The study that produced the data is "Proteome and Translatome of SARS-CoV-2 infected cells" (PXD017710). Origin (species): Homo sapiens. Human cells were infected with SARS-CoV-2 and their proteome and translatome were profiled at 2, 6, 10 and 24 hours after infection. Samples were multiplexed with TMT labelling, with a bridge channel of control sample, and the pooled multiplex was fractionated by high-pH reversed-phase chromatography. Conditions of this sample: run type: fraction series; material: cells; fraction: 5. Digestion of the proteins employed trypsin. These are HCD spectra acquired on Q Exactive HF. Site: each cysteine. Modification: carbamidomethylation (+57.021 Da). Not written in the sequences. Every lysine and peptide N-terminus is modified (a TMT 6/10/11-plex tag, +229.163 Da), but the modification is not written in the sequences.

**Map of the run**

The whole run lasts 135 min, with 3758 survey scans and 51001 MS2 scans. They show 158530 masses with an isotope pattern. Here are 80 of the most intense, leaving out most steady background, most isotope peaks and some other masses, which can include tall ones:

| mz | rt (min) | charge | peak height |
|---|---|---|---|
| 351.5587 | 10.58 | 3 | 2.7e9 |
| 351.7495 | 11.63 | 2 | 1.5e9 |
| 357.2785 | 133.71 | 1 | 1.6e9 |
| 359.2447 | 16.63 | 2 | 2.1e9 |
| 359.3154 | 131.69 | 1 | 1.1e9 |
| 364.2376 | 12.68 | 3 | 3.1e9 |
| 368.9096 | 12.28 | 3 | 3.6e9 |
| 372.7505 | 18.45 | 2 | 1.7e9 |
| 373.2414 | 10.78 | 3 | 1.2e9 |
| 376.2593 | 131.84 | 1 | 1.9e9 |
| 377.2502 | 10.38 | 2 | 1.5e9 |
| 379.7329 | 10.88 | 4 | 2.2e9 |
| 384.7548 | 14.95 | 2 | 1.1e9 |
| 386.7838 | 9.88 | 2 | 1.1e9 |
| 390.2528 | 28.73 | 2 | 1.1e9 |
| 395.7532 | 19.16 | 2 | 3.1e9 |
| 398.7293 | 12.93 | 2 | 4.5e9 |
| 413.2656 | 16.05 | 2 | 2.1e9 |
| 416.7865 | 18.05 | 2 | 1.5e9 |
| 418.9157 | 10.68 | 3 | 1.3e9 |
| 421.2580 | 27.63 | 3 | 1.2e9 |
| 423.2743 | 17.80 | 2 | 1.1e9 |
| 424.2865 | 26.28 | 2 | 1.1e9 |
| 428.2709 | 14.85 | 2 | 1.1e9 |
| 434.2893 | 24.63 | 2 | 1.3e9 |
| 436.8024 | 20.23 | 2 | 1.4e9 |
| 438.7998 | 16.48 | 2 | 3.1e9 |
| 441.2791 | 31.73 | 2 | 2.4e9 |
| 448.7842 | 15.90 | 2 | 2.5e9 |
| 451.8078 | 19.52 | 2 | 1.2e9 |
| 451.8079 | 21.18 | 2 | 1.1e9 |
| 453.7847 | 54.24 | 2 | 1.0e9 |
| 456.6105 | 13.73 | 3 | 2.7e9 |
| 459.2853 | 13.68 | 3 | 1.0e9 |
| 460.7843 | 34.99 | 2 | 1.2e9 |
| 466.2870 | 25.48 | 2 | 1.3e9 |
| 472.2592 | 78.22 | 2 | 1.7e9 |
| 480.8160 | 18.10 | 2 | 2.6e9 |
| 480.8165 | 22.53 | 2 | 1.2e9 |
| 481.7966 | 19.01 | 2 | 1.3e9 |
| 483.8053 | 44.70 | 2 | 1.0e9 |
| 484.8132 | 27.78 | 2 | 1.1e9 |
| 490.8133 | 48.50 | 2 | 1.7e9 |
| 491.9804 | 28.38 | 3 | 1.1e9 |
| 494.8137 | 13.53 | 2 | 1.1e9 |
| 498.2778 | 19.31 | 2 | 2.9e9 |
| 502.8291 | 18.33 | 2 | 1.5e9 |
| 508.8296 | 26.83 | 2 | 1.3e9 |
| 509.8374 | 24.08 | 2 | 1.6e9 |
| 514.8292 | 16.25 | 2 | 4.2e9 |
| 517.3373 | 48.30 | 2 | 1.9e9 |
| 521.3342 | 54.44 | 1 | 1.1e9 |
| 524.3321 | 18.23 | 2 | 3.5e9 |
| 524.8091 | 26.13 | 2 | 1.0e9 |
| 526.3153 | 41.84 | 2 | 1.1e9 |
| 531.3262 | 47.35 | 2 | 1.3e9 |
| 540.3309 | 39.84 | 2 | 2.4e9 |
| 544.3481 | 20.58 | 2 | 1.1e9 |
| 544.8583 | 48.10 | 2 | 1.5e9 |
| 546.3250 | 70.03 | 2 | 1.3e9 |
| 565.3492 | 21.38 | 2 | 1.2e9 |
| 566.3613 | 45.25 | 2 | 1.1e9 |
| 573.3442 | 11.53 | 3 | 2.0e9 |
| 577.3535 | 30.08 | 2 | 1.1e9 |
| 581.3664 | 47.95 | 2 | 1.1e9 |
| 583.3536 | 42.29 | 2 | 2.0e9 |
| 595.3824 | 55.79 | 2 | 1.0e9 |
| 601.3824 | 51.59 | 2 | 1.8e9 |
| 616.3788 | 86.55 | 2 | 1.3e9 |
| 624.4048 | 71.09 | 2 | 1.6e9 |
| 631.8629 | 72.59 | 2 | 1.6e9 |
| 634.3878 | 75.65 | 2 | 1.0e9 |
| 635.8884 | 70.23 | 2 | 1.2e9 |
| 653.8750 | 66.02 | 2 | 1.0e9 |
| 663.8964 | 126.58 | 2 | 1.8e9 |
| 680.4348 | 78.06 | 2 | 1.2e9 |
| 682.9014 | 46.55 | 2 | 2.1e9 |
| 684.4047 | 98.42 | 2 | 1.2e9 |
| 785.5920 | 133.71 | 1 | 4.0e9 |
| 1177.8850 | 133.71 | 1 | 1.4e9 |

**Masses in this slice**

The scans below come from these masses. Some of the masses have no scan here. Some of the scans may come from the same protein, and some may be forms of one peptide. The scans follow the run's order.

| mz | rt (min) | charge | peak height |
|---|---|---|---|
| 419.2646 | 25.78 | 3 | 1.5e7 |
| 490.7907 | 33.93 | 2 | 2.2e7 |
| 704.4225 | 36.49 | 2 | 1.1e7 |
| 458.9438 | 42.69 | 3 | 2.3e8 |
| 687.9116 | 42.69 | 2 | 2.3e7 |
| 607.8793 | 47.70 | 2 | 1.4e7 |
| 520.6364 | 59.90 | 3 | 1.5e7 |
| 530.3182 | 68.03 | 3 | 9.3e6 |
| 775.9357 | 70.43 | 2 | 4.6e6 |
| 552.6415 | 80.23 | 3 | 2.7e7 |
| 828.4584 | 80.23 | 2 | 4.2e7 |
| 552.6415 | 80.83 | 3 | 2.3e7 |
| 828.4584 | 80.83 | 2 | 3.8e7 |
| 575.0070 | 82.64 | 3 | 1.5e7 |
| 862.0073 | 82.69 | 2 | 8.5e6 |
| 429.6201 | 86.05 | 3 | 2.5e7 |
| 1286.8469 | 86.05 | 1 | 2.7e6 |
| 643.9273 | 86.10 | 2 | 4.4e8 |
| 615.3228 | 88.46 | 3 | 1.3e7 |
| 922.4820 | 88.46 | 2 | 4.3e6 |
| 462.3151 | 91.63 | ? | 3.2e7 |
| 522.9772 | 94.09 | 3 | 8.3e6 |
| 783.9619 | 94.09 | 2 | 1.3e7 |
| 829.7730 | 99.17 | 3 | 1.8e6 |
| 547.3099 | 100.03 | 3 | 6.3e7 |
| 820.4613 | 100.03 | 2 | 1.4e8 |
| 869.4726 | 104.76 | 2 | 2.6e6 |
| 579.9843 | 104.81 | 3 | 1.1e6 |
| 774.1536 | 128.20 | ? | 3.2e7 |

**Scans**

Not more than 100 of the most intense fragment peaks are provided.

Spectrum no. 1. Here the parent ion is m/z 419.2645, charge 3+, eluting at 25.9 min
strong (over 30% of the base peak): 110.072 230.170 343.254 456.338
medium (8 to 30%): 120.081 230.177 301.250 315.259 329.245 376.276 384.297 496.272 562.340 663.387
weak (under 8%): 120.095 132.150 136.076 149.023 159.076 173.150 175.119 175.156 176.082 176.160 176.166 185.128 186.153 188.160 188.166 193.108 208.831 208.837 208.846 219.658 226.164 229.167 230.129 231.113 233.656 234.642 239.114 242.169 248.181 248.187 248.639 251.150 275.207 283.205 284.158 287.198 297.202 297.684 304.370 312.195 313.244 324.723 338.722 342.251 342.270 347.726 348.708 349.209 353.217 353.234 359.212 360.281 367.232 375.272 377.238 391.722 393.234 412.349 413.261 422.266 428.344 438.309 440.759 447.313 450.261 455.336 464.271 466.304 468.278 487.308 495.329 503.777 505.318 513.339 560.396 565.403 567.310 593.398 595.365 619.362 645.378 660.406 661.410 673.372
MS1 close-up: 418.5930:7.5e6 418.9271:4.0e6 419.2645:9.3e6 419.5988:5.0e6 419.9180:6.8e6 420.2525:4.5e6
Peaks accounted for:
376.28 → y1
505.32 → y2
562.34 → y3
663.39 → y4
343.25 → b1
456.34 → b2
593.40 → b3
297.20 → b3++
347.73 → b4++
440.76 → b6++
487.31 → y2-H2O
645.38 → y4-H2O
391.72 → y5-H2O++
338.72 → b4-H2O++
367.23 → b5-H2O++
315.26 → a1
428.34 → a2
565.40 → a3
413.26 → parent-H2O+++
159.08 → int TG
239.11 → int HT
251.15 → int IH
110.07 → H immonium
230.17 → cleaved tag
ID: IIHTGEK
Confidence in the match: fair, 80%
Other contenders: LIHTGEK, speculative, 5%; ILHTGEK, speculative, 5%; LLHTGEK, speculative, 5%
Mass alone cannot separate the I and L versions.
From: Zinc finger protein with KRAB and SCAN domains 1 (ZKSCAN1, P17029) (or a close relative)

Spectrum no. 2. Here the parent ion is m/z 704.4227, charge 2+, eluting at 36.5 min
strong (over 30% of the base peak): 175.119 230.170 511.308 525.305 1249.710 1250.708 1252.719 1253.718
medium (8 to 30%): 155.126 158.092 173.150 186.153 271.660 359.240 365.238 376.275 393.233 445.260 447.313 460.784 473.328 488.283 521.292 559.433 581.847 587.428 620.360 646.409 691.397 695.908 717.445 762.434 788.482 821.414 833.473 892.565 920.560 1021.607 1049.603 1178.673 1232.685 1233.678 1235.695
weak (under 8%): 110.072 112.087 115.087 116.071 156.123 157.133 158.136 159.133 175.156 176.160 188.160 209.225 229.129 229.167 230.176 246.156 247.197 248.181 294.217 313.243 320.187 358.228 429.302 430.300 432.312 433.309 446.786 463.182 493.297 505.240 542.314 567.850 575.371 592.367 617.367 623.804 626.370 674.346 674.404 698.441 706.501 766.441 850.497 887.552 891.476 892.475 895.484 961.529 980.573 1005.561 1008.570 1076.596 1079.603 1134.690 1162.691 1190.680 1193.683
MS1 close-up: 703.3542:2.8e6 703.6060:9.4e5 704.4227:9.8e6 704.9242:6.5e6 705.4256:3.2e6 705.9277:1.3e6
Peaks accounted for:
376.28 → y1
447.31 → y2
575.37 → y3
646.41 → y4
717.45 → y5
788.48 → y6
887.55 → y7
393.23 → b1
521.29 → b2
620.36 → b3
691.40 → b4
762.43 → b5
833.47 → b6
961.53 → b7
429.30 → y2-H2O
365.24 → a1
493.30 → a2
592.37 → a3
695.91 → parent-NH3++
230.17 → cleaved tag
ID: YQVAAAQAK
Confidence in the match: firm, 99%
From: Coiled-coil and C2 domain-containing protein 1A (CC2D1A, Q6P1N0)

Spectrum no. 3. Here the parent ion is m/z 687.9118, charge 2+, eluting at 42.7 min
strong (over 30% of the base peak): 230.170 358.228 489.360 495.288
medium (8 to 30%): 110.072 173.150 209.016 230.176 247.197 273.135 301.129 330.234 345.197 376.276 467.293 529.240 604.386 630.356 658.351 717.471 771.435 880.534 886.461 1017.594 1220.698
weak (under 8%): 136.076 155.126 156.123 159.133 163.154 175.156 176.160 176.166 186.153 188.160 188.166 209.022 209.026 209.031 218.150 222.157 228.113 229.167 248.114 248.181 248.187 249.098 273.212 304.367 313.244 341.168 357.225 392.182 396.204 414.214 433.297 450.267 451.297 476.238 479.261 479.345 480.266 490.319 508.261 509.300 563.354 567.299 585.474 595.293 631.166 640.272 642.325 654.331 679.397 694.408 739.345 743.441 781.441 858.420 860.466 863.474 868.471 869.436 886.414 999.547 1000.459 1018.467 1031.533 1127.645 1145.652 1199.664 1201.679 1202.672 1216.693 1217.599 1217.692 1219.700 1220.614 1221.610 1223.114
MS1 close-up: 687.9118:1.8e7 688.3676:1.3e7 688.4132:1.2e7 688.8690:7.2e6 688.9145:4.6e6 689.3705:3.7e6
Peaks accounted for:
376.28 → y1
489.36 → y2
604.39 → y3
717.47 → y4
880.53 → y5
1017.59 → y6
509.30 → y6++
358.23 → b1
495.29 → b2
658.35 → b3
771.44 → b4
886.46 → b5
999.55 → b6
869.44 → b5-NH3
330.23 → a1
467.29 → a2
630.36 → a3
743.44 → a4
679.40 → parent-NH3++
273.14 → int HY-CO
301.13 → int HY
392.18 → int YID
414.21 → int HYI
529.24 → int HYID
110.07 → H immonium
136.08 → Y immonium
230.17 → cleaved tag
ID: QHYIDLK
Confidence in the match: firm, 99%
From: Nucleoside diphosphate kinase B (NME2, P22392) (or a close relative)
Looks chimeric with: DYSSGFGGK [z=2] - y2 433.30, y3 490.32, b2 508.26, b3 595.29, y5 694.41, b5 739.35, y6 781.44, y7 868.47, b6 886.41, b8 1000.46, y8 1031.53

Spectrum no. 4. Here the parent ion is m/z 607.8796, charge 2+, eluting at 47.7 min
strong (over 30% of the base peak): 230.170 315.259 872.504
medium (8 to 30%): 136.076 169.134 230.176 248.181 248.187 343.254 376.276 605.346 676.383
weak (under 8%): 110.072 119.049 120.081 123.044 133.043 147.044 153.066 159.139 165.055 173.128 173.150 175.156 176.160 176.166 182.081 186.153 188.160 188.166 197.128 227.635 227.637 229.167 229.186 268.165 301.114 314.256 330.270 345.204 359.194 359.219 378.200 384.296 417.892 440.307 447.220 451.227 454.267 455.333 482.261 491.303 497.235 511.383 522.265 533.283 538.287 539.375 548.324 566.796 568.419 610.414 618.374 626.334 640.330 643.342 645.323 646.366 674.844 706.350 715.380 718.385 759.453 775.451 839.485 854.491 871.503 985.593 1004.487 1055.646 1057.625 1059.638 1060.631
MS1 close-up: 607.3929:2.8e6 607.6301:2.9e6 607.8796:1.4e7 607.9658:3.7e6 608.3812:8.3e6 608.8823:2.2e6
Peaks accounted for:
376.28 → y1
491.30 → y2
548.32 → y3
605.35 → y4
676.38 → y5
775.45 → y6
872.50 → y7
343.25 → b1
440.31 → b2
539.38 → b3
610.41 → b4
839.49 → b7
854.49 → y7-H2O
315.26 → a1
511.38 → a3
268.17 → int PVA
301.11 → int AGGD
497.24 → int PVAGGD
230.17 → cleaved tag
ID: IPVAGGDK
Confidence in the match: firm, 99%
From: Cyclin-T1 (CCNT1, O60563)

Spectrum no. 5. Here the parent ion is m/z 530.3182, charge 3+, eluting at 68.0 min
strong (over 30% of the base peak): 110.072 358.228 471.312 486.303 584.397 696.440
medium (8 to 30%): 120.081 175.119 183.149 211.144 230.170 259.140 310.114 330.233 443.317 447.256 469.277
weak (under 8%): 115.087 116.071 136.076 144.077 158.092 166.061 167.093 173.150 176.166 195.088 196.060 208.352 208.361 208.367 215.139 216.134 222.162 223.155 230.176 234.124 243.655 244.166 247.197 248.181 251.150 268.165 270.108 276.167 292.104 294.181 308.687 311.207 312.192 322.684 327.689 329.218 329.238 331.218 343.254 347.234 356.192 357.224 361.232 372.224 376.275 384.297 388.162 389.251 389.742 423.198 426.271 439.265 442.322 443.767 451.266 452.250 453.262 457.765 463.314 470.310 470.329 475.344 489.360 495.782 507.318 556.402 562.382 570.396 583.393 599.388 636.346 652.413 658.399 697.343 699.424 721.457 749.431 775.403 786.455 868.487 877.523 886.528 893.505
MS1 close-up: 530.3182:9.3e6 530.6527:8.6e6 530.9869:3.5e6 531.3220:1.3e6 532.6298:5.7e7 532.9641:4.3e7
Peaks accounted for:
175.12 → y1
276.17 → y2
389.25 → y3
486.30 → y4
243.66 → y4++
599.39 → y5
696.44 → y6
868.49 → y8
358.23 → b1
471.31 → b2
584.40 → b3
721.46 → b4
361.23 → b4++
389.74 → b5++
893.51 → b6
447.26 → b6++
495.78 → b7++
158.09 → y1-NH3
259.14 → y2-NH3
372.22 → y3-NH3
469.28 → y4-NH3
330.23 → a1
443.32 → a2
556.40 → a3
167.09 → int HG-CO
183.15 → int PL-CO
195.09 → int HG
211.14 → int PL
215.14 → int LT
223.16 → int LH-CO
251.15 → int LH
270.11 → int GDP
294.18 → int PLT-H2O
310.11 → int HGD
312.19 → int PLT
423.20 → int LHGD
110.07 → H immonium
230.17 → cleaved tag
ID: QILHGDPLPLTR
Confidence in the match: firm, 99%
From: WD repeat and HMG-box DNA-binding protein 1 (WDHD1, O75717)

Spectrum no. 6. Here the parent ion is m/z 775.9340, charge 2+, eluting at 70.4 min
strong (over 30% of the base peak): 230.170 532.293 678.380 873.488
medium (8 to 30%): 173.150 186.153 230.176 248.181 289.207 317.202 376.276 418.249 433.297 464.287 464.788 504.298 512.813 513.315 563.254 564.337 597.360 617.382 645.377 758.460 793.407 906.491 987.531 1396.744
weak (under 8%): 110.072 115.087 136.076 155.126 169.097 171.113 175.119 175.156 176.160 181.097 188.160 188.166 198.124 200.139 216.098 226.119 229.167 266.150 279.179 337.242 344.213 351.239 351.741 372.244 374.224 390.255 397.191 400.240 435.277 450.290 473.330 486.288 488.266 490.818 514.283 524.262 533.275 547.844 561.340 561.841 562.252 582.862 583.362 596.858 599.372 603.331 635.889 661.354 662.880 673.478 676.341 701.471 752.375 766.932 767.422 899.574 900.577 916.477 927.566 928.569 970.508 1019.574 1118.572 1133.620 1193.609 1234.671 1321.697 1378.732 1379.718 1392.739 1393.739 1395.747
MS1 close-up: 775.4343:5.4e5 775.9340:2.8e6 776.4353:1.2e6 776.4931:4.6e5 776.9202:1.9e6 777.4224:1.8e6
Peaks accounted for:
376.28 → y1
433.30 → y2
564.34 → y3
678.38 → y4
793.41 → y5
906.49 → y6
1019.57 → y7
1133.62 → y8
1234.67 → y9
317.20 → b1
418.25 → b2
532.29 → b3
645.38 → b4
758.46 → b5
873.49 → b6
987.53 → b7
1118.57 → b8
661.35 → y4-NH3
400.24 → b2-H2O
514.28 → b3-H2O
970.51 → b7-NH3
289.21 → a1
390.26 → a2
504.30 → a3
617.38 → a4
766.93 → parent-H2O++
767.42 → parent-NH3++
216.10 → int TN
230.17 → cleaved tag
ID: STNILDNMGK
Confidence in the match: firm, 99%
From: WD repeat and HMG-box DNA-binding protein 1 (WDHD1, O75717)

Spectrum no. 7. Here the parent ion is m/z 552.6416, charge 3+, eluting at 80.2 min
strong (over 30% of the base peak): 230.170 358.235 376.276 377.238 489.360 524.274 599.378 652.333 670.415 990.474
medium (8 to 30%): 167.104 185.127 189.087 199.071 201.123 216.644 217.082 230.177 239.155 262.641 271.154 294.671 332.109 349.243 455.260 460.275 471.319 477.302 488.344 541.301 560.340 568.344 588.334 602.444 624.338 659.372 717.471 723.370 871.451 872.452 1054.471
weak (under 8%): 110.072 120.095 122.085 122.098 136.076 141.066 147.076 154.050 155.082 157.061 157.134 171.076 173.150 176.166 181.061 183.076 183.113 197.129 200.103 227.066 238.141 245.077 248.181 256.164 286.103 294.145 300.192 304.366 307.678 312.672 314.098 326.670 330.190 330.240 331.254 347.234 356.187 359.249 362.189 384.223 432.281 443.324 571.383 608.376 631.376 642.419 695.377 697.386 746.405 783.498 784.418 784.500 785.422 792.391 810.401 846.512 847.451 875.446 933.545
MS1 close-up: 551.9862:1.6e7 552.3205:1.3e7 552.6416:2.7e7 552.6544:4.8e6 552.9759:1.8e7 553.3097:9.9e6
Peaks accounted for:
376.28 → y1
489.36 → y2
602.44 → y3
717.47 → y4
846.51 → y5
933.55 → y6
377.24 → b1
524.27 → b2
652.33 → b3
723.37 → b4
810.40 → b5
1054.47 → b7
359.25 → y1-NH3
460.28 → b2-CH4SO
588.33 → b3-CH4SO
659.37 → b4-CH4SO
746.41 → b5-CH4SO
792.39 → b5-H2O
875.45 → b6-CH4SO
990.47 → b7-CH4SO
349.24 → a1
624.34 → a3
695.38 → a4
314.10 → int SED-H2O
332.11 → int SED
230.17 → cleaved tag
ID: FM(ox)QASEDLLK
Confidence in the match: firm, 99%
From: a variant or close relative of Nucleoside diphosphate kinase B (NME2, P22392)

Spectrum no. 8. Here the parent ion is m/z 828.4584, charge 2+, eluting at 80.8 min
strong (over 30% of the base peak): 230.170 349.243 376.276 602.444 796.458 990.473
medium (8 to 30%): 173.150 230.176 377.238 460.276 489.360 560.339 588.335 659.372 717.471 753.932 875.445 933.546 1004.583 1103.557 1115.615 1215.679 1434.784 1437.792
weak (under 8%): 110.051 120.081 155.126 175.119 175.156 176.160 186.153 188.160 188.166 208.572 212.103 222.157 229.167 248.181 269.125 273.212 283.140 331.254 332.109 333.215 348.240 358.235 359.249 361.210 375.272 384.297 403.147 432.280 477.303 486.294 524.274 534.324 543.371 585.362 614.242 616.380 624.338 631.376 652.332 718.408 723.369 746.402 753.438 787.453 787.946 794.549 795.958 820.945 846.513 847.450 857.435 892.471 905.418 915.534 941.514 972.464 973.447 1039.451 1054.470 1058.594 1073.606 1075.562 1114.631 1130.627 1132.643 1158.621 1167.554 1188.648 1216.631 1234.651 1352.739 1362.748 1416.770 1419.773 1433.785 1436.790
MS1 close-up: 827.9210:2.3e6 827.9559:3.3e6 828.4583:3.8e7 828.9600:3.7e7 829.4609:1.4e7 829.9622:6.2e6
The same neutral mass as scan 7, at another charge. Recurring here: that scan's b4, b7, y1, y2, y3, y4, y5 and y6.
Peaks accounted for:
376.28 → y1
489.36 → y2
602.44 → y3
717.47 → y4
846.51 → y5
933.55 → y6
1004.58 → y7
1132.64 → y8
377.24 → b1
524.27 → b2
652.33 → b3
723.37 → b4
1054.47 → b7
1167.55 → b8
359.25 → y1-NH3
915.53 → y6-H2O
1114.63 → y8-H2O
1115.62 → y8-NH3
1215.68 → y9-CH4SO
460.28 → b2-CH4SO
588.34 → b3-CH4SO
659.37 → b4-CH4SO
746.40 → b5-CH4SO
875.45 → b6-CH4SO
990.47 → b7-CH4SO
1103.56 → b8-CH4SO
349.24 → a1
624.34 → a3
796.46 → parent-CH4SO++
332.11 → int SED
403.15 → int ASED
120.08 → F immonium
230.17 → cleaved tag
ID: FM(ox)QASEDLLK
Confidence in the match: firm, 99%
From: a variant or close relative of Nucleoside diphosphate kinase B (NME2, P22392)

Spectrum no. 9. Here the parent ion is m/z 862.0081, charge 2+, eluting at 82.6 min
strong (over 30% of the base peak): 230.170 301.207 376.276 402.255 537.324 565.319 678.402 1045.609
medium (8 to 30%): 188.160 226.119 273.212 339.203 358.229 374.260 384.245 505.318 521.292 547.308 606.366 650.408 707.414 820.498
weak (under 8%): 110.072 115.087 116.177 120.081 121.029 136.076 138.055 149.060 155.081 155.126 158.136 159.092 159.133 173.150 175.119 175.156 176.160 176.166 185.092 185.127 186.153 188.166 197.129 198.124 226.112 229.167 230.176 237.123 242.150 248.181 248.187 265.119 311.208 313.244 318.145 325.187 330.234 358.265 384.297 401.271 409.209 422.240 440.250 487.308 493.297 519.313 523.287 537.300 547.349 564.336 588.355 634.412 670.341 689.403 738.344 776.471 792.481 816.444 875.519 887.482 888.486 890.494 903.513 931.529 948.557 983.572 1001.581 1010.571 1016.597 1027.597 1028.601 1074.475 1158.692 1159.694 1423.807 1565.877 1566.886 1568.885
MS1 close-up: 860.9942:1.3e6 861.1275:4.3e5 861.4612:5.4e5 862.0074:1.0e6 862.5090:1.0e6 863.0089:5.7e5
Peaks accounted for:
376.28 → y1
505.32 → y2
606.37 → y3
707.41 → y4
820.50 → y5
948.56 → y6
1045.61 → y7
1158.69 → y8
301.21 → b1
402.26 → b2
565.32 → b3
678.40 → b4
903.51 → b6
1016.60 → b7
358.27 → y1-H2O
487.31 → y2-H2O
588.36 → y3-H2O
689.40 → y4-H2O
931.53 → y6-NH3
1027.60 → y7-H2O
384.25 → b2-H2O
547.31 → b3-H2O
273.21 → a1
374.26 → a2
537.32 → a3
650.41 → a4
875.52 → a6
198.12 → int PQ-CO
226.12 → int PQ
237.12 → int TY-CO
242.15 → int QL
265.12 → int TY
339.20 → int LPQ
440.25 → int PQLT
670.34 → int PQLTTE
136.08 → Y immonium
230.17 → cleaved tag
1159.69 → y8 isotope
ID: ATYLPQLTTEK
Confidence in the match: firm, 99%
From: Short/branched chain specific acyl-CoA dehydrogenase, mitochondrial (ACADSB, P45954)

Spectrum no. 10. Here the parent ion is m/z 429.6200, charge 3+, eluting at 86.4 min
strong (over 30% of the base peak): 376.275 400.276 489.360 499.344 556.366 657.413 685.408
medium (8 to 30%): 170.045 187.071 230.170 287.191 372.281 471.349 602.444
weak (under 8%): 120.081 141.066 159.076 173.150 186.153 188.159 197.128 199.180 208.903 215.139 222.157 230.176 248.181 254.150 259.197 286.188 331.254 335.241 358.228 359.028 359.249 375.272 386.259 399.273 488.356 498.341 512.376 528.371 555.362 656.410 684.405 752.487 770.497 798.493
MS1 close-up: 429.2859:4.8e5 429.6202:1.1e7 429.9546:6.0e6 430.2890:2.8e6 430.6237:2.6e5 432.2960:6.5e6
Peaks accounted for:
376.28 → y1
489.36 → y2
602.44 → y3
287.19 → b1
400.28 → b2
499.34 → b3
556.37 → b4
685.41 → b5
798.49 → b6
359.25 → y1-NH3
770.50 → y5-H2O
259.20 → a1
372.28 → a2
471.35 → a3
528.37 → a4
657.41 → a5
159.08 → int GE-CO
187.07 → int GE
230.17 → cleaved tag
ID: GLVGEIIK
Confidence in the match: firm, 99%
From: Nucleoside diphosphate kinase B (NME2, P22392) (or a close relative)

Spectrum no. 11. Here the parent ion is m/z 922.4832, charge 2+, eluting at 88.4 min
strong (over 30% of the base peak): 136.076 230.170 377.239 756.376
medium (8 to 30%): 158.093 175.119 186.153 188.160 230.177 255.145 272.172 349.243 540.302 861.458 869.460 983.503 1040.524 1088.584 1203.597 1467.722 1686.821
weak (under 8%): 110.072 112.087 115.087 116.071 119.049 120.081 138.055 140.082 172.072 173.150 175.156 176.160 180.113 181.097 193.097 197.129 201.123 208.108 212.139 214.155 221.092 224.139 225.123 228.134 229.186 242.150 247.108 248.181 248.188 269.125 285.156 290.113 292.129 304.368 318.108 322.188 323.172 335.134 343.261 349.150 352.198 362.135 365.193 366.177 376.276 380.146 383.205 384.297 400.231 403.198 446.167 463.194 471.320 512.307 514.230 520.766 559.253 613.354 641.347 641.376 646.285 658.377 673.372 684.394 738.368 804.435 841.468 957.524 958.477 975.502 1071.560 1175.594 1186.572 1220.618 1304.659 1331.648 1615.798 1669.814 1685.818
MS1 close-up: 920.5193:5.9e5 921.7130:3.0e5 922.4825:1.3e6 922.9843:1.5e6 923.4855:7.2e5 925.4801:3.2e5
Peaks accounted for:
175.12 → y1
272.17 → y2
400.23 → y3
641.38 → y5
804.44 → y6
861.46 → y7
975.50 → y8
1088.58 → y9
1304.66 → y11
1467.72 → y12
377.24 → b1
540.30 → b2
641.35 → b3
756.38 → b4
869.46 → b5
983.50 → b6
1040.52 → b7
1203.60 → b8
1331.65 → b9
158.09 → y1-NH3
255.15 → y2-NH3
383.21 → y3-NH3
958.48 → y8-NH3
1071.56 → y9-NH3
738.37 → b4-H2O
1186.57 → b8-NH3
349.24 → a1
512.31 → a2
613.35 → a3
841.47 → a5
1175.59 → a8
172.07 → int NG
193.10 → int GY-CO
214.16 → int QI-CO
221.09 → int GY
228.13 → int LN
242.15 → int QI
285.16 → int LNG
292.13 → int YQ
335.13 → int NGY
349.15 → int GYQ
362.14 → int YTD-H2O
380.15 → int YTD
463.19 → int NGYQ
112.09 → R-NH3 immonium
120.08 → F immonium
136.08 → Y immonium
230.17 → cleaved tag
ID: FYTDLNGYQIQPR
Confidence in the match: firm, 99%
From: Alpha-mannosidase 2 (MAN2A1, Q16706)

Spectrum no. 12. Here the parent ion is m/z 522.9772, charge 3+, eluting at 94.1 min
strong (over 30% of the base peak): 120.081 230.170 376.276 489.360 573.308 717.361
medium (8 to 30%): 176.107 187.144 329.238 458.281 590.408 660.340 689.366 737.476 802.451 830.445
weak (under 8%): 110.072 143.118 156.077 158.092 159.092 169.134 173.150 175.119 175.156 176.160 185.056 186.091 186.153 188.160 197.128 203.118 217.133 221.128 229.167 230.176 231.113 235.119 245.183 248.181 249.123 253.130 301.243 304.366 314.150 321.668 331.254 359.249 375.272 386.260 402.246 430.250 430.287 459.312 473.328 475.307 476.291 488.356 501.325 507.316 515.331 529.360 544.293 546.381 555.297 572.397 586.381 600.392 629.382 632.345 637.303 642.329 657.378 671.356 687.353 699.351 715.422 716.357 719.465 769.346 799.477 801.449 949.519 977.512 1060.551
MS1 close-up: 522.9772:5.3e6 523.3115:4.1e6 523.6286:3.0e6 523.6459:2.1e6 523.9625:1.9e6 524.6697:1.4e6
Peaks accounted for:
376.28 → y1
489.36 → y2
245.18 → y2++
590.41 → y3
737.48 → y4
329.24 → b1
458.28 → b2
573.31 → b3
660.34 → b4
717.36 → b5
830.45 → b6
977.51 → b7
359.25 → y1-NH3
572.40 → y3-H2O
719.47 → y4-H2O
555.30 → b3-H2O
642.33 → b4-H2O
699.35 → b5-H2O
1060.55 → b8-H2O
301.24 → a1
430.29 → a2
632.35 → a4
689.37 → a5
802.45 → a6
949.52 → a7
221.13 → int FT-CO
231.11 → int FT-H2O
249.12 → int FT
120.08 → F immonium
230.17 → cleaved tag
ID: VEDSGIFTIK
Confidence in the match: firm, 99%
From: Alpha-mannosidase 2 (MAN2A1, Q16706)

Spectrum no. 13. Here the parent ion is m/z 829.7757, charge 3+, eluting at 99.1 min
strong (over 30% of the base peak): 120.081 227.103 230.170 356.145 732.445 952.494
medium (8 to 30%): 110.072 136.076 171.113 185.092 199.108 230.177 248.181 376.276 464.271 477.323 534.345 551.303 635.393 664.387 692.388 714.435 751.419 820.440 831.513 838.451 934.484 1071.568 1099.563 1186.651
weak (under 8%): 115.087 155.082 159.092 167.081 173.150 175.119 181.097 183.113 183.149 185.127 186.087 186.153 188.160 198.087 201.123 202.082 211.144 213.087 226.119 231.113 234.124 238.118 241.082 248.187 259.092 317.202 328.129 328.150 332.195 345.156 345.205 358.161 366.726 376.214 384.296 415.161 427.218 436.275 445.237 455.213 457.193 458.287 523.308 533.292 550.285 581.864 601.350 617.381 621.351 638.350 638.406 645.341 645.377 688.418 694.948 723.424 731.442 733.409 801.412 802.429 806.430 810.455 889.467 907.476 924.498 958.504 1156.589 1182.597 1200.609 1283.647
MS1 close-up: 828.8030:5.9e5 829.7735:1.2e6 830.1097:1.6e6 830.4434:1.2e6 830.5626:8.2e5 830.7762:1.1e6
Peaks accounted for:
376.28 → y1
477.32 → y2
534.35 → y3
635.39 → y4
732.45 → y5
366.73 → y5++
831.51 → y6
1186.65 → y9
317.20 → b1
464.27 → b2
551.30 → b3
664.39 → b4
751.42 → b5
838.45 → b6
952.49 → b7
1099.56 → b8
1200.61 → b9
617.38 → y4-H2O
714.44 → y5-H2O
533.29 → b3-H2O
733.41 → b5-H2O
820.44 → b6-H2O
934.48 → b7-H2O
1182.60 → b9-H2O
1283.65 → b10-H2O
436.28 → a2
523.31 → a3
723.42 → a5
810.46 → a6
924.50 → a7
1071.57 → a8
171.11 → int TP-CO
181.10 → int TP-H2O
183.11 → int SL-H2O
199.11 → int TP
201.12 → int SL
202.08 → int SN
227.10 → int PE
241.08 → int EE-H2O
259.09 → int EE
328.15 → int TPE
356.15 → int PEE
358.16 → int EEV
427.22 → int EVPT
455.21 → int PEEV
457.19 → int TPEE
120.08 → F immonium
230.17 → cleaved tag
ID: SFSLSSNFTTPEEVPTGTK
Confidence in the match: firm, 99%
From: Zinc finger protein with KRAB and SCAN domains 1 (ZKSCAN1, P17029)

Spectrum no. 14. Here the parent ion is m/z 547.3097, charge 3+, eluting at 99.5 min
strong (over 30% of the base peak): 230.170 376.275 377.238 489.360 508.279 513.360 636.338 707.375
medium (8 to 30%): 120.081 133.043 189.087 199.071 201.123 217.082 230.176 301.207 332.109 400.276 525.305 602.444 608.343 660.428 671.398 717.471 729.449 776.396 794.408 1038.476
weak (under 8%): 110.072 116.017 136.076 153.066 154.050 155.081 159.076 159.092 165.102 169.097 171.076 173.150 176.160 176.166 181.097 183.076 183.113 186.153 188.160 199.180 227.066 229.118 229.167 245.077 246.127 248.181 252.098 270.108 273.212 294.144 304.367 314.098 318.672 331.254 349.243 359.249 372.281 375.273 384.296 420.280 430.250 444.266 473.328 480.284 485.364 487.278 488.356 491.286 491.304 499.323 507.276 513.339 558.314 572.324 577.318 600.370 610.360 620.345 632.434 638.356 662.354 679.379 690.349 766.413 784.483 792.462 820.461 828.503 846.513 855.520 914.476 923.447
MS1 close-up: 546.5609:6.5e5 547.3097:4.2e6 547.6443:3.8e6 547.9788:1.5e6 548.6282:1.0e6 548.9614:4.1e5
Against scan 8, this peptide measures about 15.99 Da lighter. The peaks in common include scan 8's b1, y1, y2, y3, y4 and y5. Moved by the same mass: scan 8's b2 to 508.28, b3 to 636.34, b4 to 707.38, b7 to 1038.48.
Peaks accounted for:
376.28 → y1
489.36 → y2
602.44 → y3
717.47 → y4
846.51 → y5
377.24 → b1
508.28 → b2
636.34 → b3
707.38 → b4
794.41 → b5
923.45 → b6
1038.48 → b7
359.25 → y1-NH3
828.50 → y5-H2O
558.31 → y8-NH3++
690.35 → b4-NH3
776.40 → b5-H2O
349.24 → a1
480.28 → a2
608.34 → a3
679.38 → a4
766.41 → a5
820.46 → parent++
159.08 → int AS
189.09 → int SE-CO
199.07 → int SE-H2O
201.12 → int DL-CO
217.08 → int SE
227.07 → int ED-H2O
229.12 → int DL
245.08 → int ED
314.10 → int SED-H2O
332.11 → int SED
120.08 → F immonium
230.17 → cleaved tag
ID: FMQASEDLLK
Confidence in the match: firm, 99%
From: a variant or close relative of Nucleoside diphosphate kinase B (NME2, P22392)

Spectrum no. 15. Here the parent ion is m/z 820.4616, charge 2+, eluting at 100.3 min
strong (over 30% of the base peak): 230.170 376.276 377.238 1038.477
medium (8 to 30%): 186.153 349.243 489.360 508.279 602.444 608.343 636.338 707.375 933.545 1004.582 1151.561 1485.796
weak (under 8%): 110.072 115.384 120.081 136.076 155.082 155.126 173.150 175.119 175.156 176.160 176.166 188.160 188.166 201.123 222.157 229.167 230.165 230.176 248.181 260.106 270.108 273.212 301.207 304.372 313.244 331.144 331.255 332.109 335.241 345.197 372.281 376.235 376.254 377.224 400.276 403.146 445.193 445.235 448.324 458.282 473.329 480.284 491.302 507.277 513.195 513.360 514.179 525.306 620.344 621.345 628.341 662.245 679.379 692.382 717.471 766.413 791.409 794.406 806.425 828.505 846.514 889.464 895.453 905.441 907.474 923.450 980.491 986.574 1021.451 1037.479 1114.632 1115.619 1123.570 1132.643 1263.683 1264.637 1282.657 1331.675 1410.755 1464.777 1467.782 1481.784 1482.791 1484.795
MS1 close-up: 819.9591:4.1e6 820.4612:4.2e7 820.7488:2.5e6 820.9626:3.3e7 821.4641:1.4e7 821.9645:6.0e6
Same neutral mass as scan 14, at another charge. The peaks in common include scan 14's b5, b6, b7, y1, y2, y3, y4 and y5.
Peaks accounted for:
376.28 → y1
489.36 → y2
602.44 → y3
717.47 → y4
846.51 → y5
933.55 → y6
1004.58 → y7
1132.64 → y8
1263.68 → y9
377.24 → b1
508.28 → b2
636.34 → b3
707.38 → b4
794.41 → b5
923.45 → b6
1038.48 → b7
1151.56 → b8
1264.64 → b9
828.51 → y5-H2O
986.57 → y7-H2O
1114.63 → y8-H2O
1115.62 → y8-NH3
905.44 → b6-H2O
1021.45 → b7-NH3
349.24 → a1
480.28 → a2
608.34 → a3
679.38 → a4
766.41 → a5
895.45 → a6
1123.57 → a8
260.11 → int MQ
331.14 → int MQA
332.11 → int SED
403.15 → int ASED
445.19 → int SEDL
120.08 → F immonium
230.17 → cleaved tag
ID: FMQASEDLLK
Confidence in the match: firm, 99%
From: a variant or close relative of Nucleoside diphosphate kinase B (NME2, P22392)
Looks chimeric with: DLYANTVLSGGTTM(ox)YPGIADR [z=3] - y1 175.12, b2 458.28, b3 621.35, y6 628.34, b4 692.38, y7 791.41, b5 806.43, b6 907.47

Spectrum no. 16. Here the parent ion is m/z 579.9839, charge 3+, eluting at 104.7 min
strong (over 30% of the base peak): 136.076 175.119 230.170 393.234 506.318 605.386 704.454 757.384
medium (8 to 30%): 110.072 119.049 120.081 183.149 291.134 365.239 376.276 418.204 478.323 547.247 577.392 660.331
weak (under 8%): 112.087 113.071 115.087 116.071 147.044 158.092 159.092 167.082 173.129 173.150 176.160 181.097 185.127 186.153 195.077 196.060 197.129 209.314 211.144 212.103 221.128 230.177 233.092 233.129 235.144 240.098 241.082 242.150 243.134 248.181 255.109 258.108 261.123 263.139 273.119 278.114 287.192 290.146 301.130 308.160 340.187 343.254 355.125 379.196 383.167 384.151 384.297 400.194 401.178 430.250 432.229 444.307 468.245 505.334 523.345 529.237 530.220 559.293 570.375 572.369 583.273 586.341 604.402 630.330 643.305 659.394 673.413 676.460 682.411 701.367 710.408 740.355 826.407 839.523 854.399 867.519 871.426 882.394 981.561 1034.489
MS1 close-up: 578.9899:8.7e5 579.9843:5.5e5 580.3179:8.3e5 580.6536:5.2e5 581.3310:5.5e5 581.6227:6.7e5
Peaks accounted for:
175.12 → y1
290.15 → y2
418.20 → y3
547.25 → y4
660.33 → y5
757.38 → y6
379.20 → y6++
871.43 → y7
1034.49 → y8
393.23 → b1
506.32 → b2
605.39 → b3
704.45 → b4
867.52 → b5
981.56 → b6
158.09 → y1-NH3
273.12 → y2-NH3
400.19 → y3-H2O
401.18 → y3-NH3
529.24 → y4-H2O
530.22 → y4-NH3
643.31 → y5-NH3
740.36 → y6-NH3
854.40 → y7-NH3
365.24 → a1
478.32 → a2
577.39 → a3
676.46 → a4
839.52 → a5
183.15 → int PL-CO
211.14 → int PL
212.10 → int NP
235.14 → int VY-CO
240.10 → int EQ-H2O
243.13 → int LE
258.11 → int EQ
263.14 → int VY
278.11 → int YN
340.19 → int PLE
468.25 → int PLEQ
583.27 → int PLEQD
112.09 → R-NH3 immonium
136.08 → Y immonium
230.17 → cleaved tag
ID: YLVVYNPLEQDR
Confidence in the match: firm, 99%
From: Alpha-mannosidase 2 (MAN2A1, Q16706)

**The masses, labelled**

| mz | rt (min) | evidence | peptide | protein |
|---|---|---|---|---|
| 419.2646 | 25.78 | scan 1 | IIHTGEK (I or L uncertain) | ZKSCAN1 (or a close relative) |
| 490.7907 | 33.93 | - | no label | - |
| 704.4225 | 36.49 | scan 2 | YQVAAAQAK | CC2D1A |
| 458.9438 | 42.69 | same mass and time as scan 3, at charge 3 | QHYIDLK | NME2 (or a close relative) |
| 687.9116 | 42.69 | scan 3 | QHYIDLK | NME2 (or a close relative) |
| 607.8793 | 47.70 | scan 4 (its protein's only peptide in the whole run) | IPVAGGDK | CCNT1 (rests on one peptide) |
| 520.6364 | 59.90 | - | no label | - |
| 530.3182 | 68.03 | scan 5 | QILHGDPLPLTR | WDHD1 |
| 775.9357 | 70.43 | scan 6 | STNILDNMGK | WDHD1 |
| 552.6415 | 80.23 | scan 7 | FM(ox)QASEDLLK | a variant or close relative of NME2 |
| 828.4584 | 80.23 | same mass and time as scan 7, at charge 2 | FM(ox)QASEDLLK | a variant or close relative of NME2 |
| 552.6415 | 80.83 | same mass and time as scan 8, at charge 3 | FM(ox)QASEDLLK | a variant or close relative of NME2 |
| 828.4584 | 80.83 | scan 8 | FM(ox)QASEDLLK | a variant or close relative of NME2 |
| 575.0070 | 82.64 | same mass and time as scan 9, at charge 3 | ATYLPQLTTEK | ACADSB |
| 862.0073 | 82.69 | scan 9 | ATYLPQLTTEK | ACADSB |
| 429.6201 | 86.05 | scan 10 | GLVGEIIK | NME2 (or a close relative) |
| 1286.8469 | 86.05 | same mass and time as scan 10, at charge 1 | GLVGEIIK | NME2 (or a close relative) |
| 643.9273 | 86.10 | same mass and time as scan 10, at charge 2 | GLVGEIIK | NME2 (or a close relative) |
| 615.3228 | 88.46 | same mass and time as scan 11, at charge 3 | FYTDLNGYQIQPR | MAN2A1 |
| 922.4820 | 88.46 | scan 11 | FYTDLNGYQIQPR | MAN2A1 |
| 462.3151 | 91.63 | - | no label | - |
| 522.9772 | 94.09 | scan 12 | VEDSGIFTIK | MAN2A1 |
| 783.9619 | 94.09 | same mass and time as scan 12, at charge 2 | VEDSGIFTIK | MAN2A1 |
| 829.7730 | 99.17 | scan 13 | SFSLSSNFTTPEEVPTGTK | ZKSCAN1 |
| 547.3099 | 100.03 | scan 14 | FMQASEDLLK | a variant or close relative of NME2 |
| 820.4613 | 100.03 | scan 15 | FMQASEDLLK | a variant or close relative of NME2 |
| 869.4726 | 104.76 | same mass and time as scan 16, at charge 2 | YLVVYNPLEQDR | MAN2A1 |
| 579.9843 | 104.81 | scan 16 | YLVVYNPLEQDR | MAN2A1 |
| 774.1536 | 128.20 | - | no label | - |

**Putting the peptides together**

- Scans 1 and 13: 2 peptides of Zinc finger protein with KRAB and SCAN domains 1 (ZKSCAN1, P17029). These scans cover residues 357-375 and 397-403 of its 563 residues. 1 of the peptides could also come from a close relative.
- Scans 3, 7, 8, 10, 14 and 15: 3 peptides of Nucleoside diphosphate kinase B (NME2, P22392) or of its close relatives.
- Scans 5 and 6: 2 peptides of WD repeat and HMG-box DNA-binding protein 1 (WDHD1, O75717). These scans cover residues 612-623 and 932-941 of its 1129 residues.
- Scans 11, 12 and 16: 3 peptides of Alpha-mannosidase 2 (MAN2A1, Q16706). These scans cover residues 649-660, 740-749 and 892-904 of its 1144 residues.